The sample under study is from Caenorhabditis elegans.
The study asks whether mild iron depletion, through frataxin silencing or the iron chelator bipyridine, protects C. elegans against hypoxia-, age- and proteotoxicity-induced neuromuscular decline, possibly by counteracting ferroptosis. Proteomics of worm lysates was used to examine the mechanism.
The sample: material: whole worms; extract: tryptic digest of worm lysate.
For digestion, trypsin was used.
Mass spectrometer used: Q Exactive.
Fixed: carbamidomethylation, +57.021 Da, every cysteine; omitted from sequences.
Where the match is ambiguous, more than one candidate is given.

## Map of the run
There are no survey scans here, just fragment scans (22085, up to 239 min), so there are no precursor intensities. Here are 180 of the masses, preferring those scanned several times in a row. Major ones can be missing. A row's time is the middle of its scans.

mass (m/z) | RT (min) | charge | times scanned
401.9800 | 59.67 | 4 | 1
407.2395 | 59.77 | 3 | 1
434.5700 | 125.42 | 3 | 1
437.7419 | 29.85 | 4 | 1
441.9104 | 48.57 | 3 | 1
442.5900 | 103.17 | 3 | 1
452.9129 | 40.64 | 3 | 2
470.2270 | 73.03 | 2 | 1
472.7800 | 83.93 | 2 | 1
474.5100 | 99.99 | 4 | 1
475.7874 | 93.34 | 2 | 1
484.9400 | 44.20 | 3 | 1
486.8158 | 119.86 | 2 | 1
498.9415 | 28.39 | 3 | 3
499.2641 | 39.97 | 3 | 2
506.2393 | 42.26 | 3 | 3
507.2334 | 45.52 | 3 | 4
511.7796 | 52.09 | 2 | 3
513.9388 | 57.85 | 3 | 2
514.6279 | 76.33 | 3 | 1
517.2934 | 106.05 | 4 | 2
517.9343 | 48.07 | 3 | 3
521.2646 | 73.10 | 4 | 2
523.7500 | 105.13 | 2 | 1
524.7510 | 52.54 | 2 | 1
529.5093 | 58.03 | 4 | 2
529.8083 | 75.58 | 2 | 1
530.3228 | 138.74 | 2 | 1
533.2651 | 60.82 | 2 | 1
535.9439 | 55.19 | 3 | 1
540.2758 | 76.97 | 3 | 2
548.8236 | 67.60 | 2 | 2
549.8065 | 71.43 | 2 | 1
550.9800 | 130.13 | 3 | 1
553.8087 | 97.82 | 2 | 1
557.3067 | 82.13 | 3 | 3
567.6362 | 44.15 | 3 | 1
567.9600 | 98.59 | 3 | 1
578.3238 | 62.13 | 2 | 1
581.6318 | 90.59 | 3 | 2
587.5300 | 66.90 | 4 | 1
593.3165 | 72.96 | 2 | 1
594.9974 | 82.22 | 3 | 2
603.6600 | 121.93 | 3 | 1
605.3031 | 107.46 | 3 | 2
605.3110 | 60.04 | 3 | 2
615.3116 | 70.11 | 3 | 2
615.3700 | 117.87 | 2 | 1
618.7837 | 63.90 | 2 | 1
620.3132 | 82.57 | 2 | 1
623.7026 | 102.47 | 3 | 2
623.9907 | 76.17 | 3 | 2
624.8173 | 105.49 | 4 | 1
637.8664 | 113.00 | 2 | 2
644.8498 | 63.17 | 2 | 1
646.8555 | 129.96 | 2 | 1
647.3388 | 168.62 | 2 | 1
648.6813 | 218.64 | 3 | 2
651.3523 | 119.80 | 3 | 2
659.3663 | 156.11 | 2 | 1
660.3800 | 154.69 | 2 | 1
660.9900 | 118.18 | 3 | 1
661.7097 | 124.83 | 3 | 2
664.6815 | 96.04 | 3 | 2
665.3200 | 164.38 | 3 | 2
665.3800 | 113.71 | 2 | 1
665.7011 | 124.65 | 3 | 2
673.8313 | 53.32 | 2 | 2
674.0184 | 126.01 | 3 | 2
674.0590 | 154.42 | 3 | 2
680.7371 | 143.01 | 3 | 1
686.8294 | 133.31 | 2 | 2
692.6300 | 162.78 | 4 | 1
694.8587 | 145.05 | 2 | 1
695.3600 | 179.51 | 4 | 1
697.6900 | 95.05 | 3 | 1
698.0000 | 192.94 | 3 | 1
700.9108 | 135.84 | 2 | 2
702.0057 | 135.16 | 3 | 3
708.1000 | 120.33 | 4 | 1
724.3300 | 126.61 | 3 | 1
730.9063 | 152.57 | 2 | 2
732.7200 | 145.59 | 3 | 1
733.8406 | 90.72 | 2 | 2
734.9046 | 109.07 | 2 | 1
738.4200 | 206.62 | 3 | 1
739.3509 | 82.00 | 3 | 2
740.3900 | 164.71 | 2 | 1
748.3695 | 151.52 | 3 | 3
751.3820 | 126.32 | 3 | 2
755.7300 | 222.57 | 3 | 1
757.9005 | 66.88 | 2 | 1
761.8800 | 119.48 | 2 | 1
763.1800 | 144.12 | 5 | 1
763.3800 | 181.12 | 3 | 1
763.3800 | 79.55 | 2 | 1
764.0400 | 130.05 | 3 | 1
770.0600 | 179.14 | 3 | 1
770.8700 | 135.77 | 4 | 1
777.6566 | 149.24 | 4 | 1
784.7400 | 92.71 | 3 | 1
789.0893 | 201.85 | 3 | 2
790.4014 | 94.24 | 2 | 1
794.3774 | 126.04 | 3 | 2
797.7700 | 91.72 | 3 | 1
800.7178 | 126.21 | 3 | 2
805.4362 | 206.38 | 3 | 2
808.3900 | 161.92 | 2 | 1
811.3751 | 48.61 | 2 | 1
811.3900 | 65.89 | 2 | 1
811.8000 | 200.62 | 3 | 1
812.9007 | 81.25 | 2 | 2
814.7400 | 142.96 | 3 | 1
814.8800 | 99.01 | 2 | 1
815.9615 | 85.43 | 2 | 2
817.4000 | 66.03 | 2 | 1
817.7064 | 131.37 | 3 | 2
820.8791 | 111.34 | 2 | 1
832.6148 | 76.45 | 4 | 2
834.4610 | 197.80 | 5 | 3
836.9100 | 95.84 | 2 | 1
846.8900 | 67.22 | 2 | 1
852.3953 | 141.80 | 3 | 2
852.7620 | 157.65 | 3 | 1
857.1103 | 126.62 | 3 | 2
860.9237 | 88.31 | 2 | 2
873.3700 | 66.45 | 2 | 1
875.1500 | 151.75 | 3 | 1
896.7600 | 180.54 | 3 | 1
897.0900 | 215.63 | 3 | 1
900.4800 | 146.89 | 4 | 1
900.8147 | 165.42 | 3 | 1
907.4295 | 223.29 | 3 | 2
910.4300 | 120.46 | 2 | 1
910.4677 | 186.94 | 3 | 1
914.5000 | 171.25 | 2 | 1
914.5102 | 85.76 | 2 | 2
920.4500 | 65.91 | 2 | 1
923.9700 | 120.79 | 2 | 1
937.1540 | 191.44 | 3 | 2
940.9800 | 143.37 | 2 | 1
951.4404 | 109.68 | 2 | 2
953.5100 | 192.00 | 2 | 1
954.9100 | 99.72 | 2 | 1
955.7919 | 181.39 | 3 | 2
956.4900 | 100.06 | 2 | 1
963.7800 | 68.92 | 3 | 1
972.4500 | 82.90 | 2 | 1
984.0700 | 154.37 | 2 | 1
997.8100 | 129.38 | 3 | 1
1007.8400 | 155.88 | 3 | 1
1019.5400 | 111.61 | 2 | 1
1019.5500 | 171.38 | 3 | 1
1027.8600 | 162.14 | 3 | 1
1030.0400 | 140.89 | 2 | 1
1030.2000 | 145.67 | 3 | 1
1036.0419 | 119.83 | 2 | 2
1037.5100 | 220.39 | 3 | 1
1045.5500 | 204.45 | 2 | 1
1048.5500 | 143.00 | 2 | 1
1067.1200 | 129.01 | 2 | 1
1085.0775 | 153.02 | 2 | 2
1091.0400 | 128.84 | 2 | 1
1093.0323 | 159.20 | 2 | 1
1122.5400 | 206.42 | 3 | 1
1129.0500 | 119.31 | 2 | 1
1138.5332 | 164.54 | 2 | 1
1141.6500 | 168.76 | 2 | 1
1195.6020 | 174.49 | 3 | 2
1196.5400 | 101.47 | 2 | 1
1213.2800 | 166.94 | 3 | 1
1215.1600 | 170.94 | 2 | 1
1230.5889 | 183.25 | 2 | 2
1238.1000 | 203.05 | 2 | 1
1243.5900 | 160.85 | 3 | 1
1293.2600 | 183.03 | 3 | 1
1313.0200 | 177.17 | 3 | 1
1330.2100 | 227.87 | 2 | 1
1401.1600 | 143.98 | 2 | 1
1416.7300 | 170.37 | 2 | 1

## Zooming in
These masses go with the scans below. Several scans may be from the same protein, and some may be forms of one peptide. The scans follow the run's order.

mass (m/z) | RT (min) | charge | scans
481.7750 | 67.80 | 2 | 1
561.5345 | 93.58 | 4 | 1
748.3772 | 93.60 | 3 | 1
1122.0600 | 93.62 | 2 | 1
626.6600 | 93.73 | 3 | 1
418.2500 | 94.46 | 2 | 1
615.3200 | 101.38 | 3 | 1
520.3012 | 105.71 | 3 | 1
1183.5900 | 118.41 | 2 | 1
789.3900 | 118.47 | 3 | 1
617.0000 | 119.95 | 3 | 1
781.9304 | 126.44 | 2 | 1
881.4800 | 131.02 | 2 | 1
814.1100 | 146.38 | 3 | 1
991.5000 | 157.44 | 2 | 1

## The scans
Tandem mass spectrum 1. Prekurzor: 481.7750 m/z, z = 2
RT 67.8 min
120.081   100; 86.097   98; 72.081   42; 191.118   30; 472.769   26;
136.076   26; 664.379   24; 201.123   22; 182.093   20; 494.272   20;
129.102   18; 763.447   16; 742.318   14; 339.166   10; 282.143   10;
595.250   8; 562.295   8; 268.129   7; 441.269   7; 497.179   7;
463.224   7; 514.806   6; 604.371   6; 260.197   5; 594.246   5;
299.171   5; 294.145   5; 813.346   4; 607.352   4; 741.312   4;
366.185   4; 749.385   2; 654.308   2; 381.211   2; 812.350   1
Ion assignments: y4 494.27; y5 607.35; y6 664.38; y7 763.45; b3 299.17; b2-18 182.09; b3-17 282.14; b4-17 339.17; parent-18^2+ 472.77; imm(V) 72.08; imm(L/I) 86.10; imm(F) 120.08
Peptide call: QAVGLATFR
Confidence in the match: 99%
Source protein: Proteasome subunit beta (pbs-1, Q966I8)

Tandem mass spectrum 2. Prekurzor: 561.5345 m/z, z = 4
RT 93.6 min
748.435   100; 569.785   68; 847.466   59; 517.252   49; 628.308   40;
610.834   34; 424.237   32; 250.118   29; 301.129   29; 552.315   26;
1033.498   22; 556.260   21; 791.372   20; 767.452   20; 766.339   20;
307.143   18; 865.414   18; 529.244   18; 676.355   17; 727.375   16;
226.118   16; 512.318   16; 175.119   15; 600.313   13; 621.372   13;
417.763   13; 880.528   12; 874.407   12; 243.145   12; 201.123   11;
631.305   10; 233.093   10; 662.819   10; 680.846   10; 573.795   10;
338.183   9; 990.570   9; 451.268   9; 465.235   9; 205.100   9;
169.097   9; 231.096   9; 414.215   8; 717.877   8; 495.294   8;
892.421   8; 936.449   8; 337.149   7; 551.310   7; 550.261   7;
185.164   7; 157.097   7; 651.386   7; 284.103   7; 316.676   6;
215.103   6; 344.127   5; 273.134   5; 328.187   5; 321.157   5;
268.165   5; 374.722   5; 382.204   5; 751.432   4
Ion assignments: y1 175.12; y2 338.18; y3 451.27; y4 552.32; y5 651.39; y6 748.44; y6^2+ 374.72; y8 990.57; y10^2+ 610.83; y11^2+ 676.36; b2 301.13; b3 414.22; b4 529.24; b5 628.31; b6 791.37; b7 892.42; y2-17 321.16; y9-18^2+ 551.31; y12-18^2+ 717.88; b7-18 874.41; a2 273.13; a5 600.31; int(IDV) 328.19
Peptide call: YHIDVYTMTENKPVTIYR
Confidence in the match: 99%
Source protein: Proteasome subunit beta (pbs-1, Q966I8)

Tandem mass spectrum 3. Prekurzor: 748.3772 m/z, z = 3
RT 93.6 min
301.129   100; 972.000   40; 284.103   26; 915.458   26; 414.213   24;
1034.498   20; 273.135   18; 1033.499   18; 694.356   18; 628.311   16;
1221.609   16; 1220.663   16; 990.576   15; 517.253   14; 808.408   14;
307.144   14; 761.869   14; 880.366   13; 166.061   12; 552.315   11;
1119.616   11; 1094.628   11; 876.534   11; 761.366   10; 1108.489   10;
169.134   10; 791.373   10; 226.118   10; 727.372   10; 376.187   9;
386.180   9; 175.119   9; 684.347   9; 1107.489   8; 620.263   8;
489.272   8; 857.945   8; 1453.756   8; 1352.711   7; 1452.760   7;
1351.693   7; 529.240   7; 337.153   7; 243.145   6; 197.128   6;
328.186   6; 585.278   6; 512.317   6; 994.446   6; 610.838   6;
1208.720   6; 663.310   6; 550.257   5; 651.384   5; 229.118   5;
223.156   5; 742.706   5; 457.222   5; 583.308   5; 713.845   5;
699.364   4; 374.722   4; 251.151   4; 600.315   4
The same neutral mass as scan 2, at another charge and at about the same time. Shared peaks include scan 2's b5, b6, y1, y4, y5, y6^2+, y8 and y10^2+.
Ion assignments: y1 175.12; y4 552.32; y5 651.38; y6^2+ 374.72; y7 876.53; y8 990.58; y9 1119.62; y10 1220.66; y10^2+ 610.84; y11 1351.69; y12 1452.76; y13^2+ 808.41; y14^2+ 857.95; y15^2+ 915.46; y16^2+ 972.00; b2 301.13; b3 414.21; b4 529.24; b5 628.31; b6 791.37; a2 273.14; a5 600.32; parent-17^3+ 742.71; int(PV-28) 169.13; int(PV) 197.13; int(HI-28) 223.16; int(ID) 229.12; int(NK) 243.15; int(HI) 251.15; int(IDV) 328.19; y12 isotope 1453.76
Peptide call: YHIDVYTMTENKPVTIYR
Confidence in the match: 99%
Source protein: Proteasome subunit beta (pbs-1, Q966I8)

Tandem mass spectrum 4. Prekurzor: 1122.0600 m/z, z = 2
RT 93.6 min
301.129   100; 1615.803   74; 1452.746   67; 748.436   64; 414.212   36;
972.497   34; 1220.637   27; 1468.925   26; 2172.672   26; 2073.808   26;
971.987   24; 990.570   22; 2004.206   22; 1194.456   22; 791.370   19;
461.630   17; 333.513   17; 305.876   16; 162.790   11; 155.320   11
Same neutral mass as scan 2, in a different charge state and at about the same time. Recurring here: that scan's b2, b3, b6, y6 and y8.
Ion assignments: y6 748.44; y8 990.57; y12 1452.75; y13 1615.80; b2 301.13; b3 414.21; b6 791.37
Peptide call: YHIDVYTMTENKPVTIYR
Confidence in the match: 90%
Source protein: Proteasome subunit beta (pbs-1, Q966I8)

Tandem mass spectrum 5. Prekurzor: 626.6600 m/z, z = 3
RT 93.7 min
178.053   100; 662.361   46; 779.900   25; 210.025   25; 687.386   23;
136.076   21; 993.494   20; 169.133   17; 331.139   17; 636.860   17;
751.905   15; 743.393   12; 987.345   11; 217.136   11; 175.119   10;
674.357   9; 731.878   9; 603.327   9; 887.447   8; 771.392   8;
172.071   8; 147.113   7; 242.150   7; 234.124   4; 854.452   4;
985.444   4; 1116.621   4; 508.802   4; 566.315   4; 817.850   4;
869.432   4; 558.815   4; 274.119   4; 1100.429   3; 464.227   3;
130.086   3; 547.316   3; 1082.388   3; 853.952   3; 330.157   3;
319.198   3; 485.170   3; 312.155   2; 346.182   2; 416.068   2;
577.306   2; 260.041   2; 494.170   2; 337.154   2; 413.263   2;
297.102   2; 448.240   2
Ion assignments: y1 147.11; y3 319.20; y4 448.24; y10 1116.62; y10^2+ 558.82; y12^2+ 636.86; y13^2+ 687.39; y14^2+ 751.91; y16^2+ 853.95; b2 172.07; y1-17 130.09; y14-17^2+ 743.39; y16^2+ isotope 854.45
Peptide call: GNGFETGVNLDKVVETAK
Confidence in the match: 99%
Source protein: hydroxymethylglutaryl-CoA lyase (CELE_Y71G12B.10, Q95XN1)

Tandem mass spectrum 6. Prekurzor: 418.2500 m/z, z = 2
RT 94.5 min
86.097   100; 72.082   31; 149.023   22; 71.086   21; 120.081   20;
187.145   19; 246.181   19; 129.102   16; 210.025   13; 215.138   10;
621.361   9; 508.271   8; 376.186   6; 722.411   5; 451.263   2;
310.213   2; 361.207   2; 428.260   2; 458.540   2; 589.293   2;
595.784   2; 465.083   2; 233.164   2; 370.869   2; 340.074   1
Ion assignments: y2 246.18; y3 361.21; y4 508.27; y5 621.36; y6 722.41; b2 215.14; y1-18 129.10; b3-18 310.21; a2 187.15; int(IFD) 376.19; imm(V) 72.08; imm(L/I) 86.10; imm(F) 120.08
Peptide call: LTIFDVK
Confidence in the match: 99%
Source protein: Neuroglian (sax-7, Q53U87)

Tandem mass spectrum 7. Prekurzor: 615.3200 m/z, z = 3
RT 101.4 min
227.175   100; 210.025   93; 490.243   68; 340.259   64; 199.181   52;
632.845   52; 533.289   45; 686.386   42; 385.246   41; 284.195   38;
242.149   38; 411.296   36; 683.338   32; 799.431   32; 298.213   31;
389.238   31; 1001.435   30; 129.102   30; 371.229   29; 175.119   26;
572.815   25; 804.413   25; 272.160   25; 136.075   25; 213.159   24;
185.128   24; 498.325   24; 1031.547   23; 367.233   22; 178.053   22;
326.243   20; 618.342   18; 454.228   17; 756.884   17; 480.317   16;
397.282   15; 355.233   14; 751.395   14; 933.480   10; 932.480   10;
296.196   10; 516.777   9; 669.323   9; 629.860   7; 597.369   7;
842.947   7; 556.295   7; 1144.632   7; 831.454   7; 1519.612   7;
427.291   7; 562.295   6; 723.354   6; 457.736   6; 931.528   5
Ion assignments: y1 175.12; y4 490.24; y5 618.34; y6 804.41; y7 932.48; y8 1031.55; y9 1144.63; y9^2+ 572.82; y11^2+ 686.39; y13^2+ 799.43; y13^3+ 533.29; y14^2+ 842.95; y7-18^2+ 457.74; int(IIV) 326.24; int(PENI) 454.23; y7 isotope 933.48
Peptide call: GTSPENIIVQWKPMSR with an M+1 precursor
Confidence in the match: 99%
Source protein: Neuroglian (sax-7, Q53U87)

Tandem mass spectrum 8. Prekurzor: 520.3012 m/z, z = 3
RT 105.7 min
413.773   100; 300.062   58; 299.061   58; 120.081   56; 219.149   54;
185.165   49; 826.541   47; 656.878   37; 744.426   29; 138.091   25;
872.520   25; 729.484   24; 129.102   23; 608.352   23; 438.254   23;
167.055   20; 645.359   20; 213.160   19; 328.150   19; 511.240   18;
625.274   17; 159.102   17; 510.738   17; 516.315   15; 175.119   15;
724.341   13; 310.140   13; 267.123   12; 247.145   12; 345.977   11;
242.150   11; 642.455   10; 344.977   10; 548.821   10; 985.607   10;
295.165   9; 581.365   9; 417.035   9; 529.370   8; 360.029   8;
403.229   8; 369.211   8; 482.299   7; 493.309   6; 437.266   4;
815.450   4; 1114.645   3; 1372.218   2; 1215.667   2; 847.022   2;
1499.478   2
Ion assignments: y1 175.12; y3 403.23; y4 516.32; y5 645.36; y6 744.43; y7 872.52; y8 985.61; y8^2+ 493.31; y9 1114.65; y10^2+ 608.35; y11^2+ 656.88; y11^3+ 438.25; b2 247.15; y9-18^2+ 548.82; a2 219.15; int(PTE-18) 310.14; int(PTE) 328.15; imm(F) 120.08
Peptide call: FVPTEIKVELIDR
Confidence in the match: 99%
Source protein: hydroxymethylglutaryl-CoA lyase (CELE_Y71G12B.10, Q95XN1)
Likely also present: VIPSIAIVVK, 2+, precursor 519.85. Ions: b2 213.16; y5 529.37; b6 581.37; y6 642.46; y7 729.48; y8 826.54

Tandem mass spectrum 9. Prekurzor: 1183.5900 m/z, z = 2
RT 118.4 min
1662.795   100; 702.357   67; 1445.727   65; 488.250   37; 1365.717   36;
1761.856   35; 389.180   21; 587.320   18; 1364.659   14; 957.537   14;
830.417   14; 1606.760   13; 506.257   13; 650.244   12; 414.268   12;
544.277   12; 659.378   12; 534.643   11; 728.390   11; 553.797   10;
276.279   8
Ion assignments: y6 702.36; y7 830.42; y13 1445.73; y15 1662.80; b5 506.26; b17 1761.86; b4-18 389.18; b5-18 488.25; b6-18 587.32
Peptide call: GYVSVVVGCPYQGAVQPEMVAR
Confidence in the match: 90%
Source protein: hydroxymethylglutaryl-CoA lyase (CELE_Y71G12B.10, Q95XN1)

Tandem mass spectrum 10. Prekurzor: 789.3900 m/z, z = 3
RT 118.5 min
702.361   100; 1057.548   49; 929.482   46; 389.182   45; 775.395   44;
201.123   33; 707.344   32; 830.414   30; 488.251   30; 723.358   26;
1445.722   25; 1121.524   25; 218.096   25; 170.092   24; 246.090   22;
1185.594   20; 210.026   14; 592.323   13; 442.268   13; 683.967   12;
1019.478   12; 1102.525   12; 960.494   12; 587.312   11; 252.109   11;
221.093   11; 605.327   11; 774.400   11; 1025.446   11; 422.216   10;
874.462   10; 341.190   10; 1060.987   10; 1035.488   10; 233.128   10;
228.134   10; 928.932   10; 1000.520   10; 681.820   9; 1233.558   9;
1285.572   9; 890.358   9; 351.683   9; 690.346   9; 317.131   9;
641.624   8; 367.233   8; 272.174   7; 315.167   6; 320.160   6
The same neutral mass as scan 9, in a different charge state and at about the same time. Recurring here: that scan's y6, y7 and y13.
Ion assignments: y6 702.36; y6^2+ 351.68; y7 830.41; y8 929.48; y9 1000.52; y10 1057.55; y11 1185.59; y13 1445.72; y13^2+ 723.36; b2 221.09; b3 320.16; b6 605.33; b4-18 389.18; b5-18 488.25; b6-18 587.31; int(VQ) 228.13
Peptide call: GYVSVVVGCPYQGAVQPEMVAR
Confidence in the match: 90%
Source protein: hydroxymethylglutaryl-CoA lyase (CELE_Y71G12B.10, Q95XN1)

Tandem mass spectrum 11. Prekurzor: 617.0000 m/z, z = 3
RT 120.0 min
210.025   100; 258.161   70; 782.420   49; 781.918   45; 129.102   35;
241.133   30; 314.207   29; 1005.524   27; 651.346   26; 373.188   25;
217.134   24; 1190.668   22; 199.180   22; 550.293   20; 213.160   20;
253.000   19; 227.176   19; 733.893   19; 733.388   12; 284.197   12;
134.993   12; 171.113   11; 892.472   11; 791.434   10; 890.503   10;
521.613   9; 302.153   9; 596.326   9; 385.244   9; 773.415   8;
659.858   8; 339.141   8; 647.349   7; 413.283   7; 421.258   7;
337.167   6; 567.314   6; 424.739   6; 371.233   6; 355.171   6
Ion assignments: y3 421.26; y4 550.29; y6 791.43; y7 890.50; y8 1005.52; y9^2+ 567.31; y10 1190.67; y11^2+ 659.86; y12^2+ 733.39; y13^2+ 781.92; y13^3+ 521.61; y11-17^2+ 651.35; y13-17^2+ 773.42; a2 258.16; y12^2+ isotope 733.89; y13^2+ isotope 782.42
Peptide call: WVPFQGKDVQLEFVR with an M+1 precursor
Confidence in the match: 99%
Source protein: Dolichyl-diphosphooligosaccharide--protein glycosyltransferase 48 kDa subunit (ostb-1, P45971)

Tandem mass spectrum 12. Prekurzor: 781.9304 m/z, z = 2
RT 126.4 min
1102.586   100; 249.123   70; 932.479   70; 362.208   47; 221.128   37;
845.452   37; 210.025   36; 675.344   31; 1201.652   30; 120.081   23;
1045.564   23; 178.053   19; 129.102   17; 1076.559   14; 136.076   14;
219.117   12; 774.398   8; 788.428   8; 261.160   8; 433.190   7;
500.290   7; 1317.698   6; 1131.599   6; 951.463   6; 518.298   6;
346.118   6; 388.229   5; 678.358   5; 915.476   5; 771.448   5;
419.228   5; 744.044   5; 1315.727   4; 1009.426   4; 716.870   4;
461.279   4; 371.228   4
Ion assignments: y4 388.23; y7 675.34; y8 788.43; y9 845.45; y10 932.48; y11 1045.56; y12 1102.59; y13 1201.65; b2 249.12; b3 362.21; b4 461.28; b5 518.30; b14 1317.70; b5-18 500.29; a2 221.13; int(FL) 261.16; int(LSGL) 371.23; imm(F) 120.08
Peptide call: TFLVGLSGLGTEAAAR
Confidence in the match: 99%
Source protein: Tetratricopeptide repeat protein 38 (CELE_Y54G11A.7, Q9XW01)

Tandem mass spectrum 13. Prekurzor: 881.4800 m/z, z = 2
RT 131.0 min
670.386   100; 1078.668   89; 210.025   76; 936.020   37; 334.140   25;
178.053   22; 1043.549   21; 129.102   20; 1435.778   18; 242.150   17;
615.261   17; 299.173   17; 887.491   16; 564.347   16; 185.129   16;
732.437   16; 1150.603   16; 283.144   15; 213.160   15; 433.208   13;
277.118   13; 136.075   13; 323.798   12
Ion assignments: y7 670.39; y11 1078.67; b2 277.12; b3 334.14; b4 433.21; y1-18 129.10; int(VL) 213.16; int(AGL) 242.15; imm(Y) 136.08
Peptide call: FEGVSYPVLVPNAAGLK with an M+1 precursor
Confidence in the match: 90%
Source protein: hydroxymethylglutaryl-CoA lyase (CELE_Y71G12B.10, Q95XN1)

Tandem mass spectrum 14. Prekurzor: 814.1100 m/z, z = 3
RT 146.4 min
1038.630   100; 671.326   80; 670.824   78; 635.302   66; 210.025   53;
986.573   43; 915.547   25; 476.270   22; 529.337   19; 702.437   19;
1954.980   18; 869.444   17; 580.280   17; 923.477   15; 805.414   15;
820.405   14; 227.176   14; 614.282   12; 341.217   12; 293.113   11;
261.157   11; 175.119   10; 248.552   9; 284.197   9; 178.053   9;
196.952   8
Ion assignments: y4 476.27; y6 702.44; y8 915.55; y9 986.57; b3 284.20; b7 820.41; b11^2+ 635.30; b12^2+ 670.82; b16^2+ 869.44; int(LI) 227.18; b12^2+ isotope 671.33
Peptide call: LAVHFHDTYGQALANVLISIEK with an M+1 precursor
Confidence in the match: 90%
Source protein: hydroxymethylglutaryl-CoA lyase (CELE_Y71G12B.10, Q95XN1)

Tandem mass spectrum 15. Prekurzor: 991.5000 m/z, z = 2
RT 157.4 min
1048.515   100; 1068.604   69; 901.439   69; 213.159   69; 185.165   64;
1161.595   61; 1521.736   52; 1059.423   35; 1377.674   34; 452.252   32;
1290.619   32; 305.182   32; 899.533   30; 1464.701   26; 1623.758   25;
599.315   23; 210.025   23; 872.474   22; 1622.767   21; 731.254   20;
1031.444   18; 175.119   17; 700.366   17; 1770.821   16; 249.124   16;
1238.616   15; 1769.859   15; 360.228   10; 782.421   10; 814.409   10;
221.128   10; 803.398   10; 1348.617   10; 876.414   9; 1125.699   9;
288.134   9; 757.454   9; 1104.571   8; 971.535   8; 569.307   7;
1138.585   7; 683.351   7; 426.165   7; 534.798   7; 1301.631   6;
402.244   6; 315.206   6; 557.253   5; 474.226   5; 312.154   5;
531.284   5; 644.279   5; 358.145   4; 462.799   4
Ion assignments: y3 305.18; y4 452.25; y5 599.32; y6 700.37; y7 814.41; y8 901.44; y9 1048.52; y10 1161.60; y11 1290.62; y12 1377.67; y13 1464.70; y14 1521.74; y15 1622.77; y16 1769.86; b2 213.16; b3 360.23; y16-18^2+ 876.41; b8-18 803.40; a2 185.17; int(FT-28) 221.13; int(FT) 249.12; y15 isotope 1623.76
Peptide call: IVFTGSSELFSNTFFSAK
Confidence in the match: 99%
Source protein: Dolichyl-diphosphooligosaccharide--protein glycosyltransferase 48 kDa subunit (ostb-1, P45971)

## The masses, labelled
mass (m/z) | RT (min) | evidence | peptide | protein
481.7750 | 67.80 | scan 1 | QAVGLATFR | pbs-1
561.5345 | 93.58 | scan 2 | YHIDVYTMTENKPVTIYR | pbs-1
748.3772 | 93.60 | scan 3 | YHIDVYTMTENKPVTIYR | pbs-1
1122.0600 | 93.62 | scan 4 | YHIDVYTMTENKPVTIYR | pbs-1
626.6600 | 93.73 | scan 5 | GNGFETGVNLDKVVETAK | hydroxymethylglutaryl-CoA lyase (Q95XN1)
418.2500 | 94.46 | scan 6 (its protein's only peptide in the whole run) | LTIFDVK | sax-7 (rests on one peptide)
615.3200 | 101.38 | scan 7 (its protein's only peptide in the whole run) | GTSPENIIVQWKPMSR with an M+1 precursor | sax-7 (rests on one peptide)
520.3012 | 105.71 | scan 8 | FVPTEIKVELIDR | hydroxymethylglutaryl-CoA lyase (Q95XN1)
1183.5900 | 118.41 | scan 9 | GYVSVVVGCPYQGAVQPEMVAR | hydroxymethylglutaryl-CoA lyase (Q95XN1)
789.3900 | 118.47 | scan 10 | GYVSVVVGCPYQGAVQPEMVAR | hydroxymethylglutaryl-CoA lyase (Q95XN1)
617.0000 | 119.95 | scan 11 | WVPFQGKDVQLEFVR with an M+1 precursor | ostb-1
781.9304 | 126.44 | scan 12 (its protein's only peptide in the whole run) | TFLVGLSGLGTEAAAR | Tetratricopeptide repeat protein 38 (Q9XW01) (rests on one peptide)
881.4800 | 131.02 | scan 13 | FEGVSYPVLVPNAAGLK with an M+1 precursor | hydroxymethylglutaryl-CoA lyase (Q95XN1)
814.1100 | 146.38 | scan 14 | LAVHFHDTYGQALANVLISIEK with an M+1 precursor | hydroxymethylglutaryl-CoA lyase (Q95XN1)
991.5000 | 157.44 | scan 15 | IVFTGSSELFSNTFFSAK | ostb-1

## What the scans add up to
- Scans 1, 2, 3 and 4: 2 peptides of Proteasome subunit beta (pbs-1, Q966I8). These scans cover residues 87-104 and 184-192 of its 242 residues.
- Scans 5, 8, 9, 10, 13 and 14: 5 peptides of hydroxymethylglutaryl-CoA lyase (CELE_Y71G12B.10, Q95XN1). These scans cover residues 36-48, 84-100, 153-174, 217-238 and 274-291 of its 318 residues.
- Scans 6 and 7: 2 peptides of Neuroglian (sax-7, Q53U87). These scans cover residues 402-408 and 763-778 of its 1331 residues.
- Scans 11 and 15: 2 peptides of Dolichyl-diphosphooligosaccharide--protein glycosyltransferase 48 kDa subunit (ostb-1, P45971). These scans cover residues 233-250 and 323-337 of its 445 residues.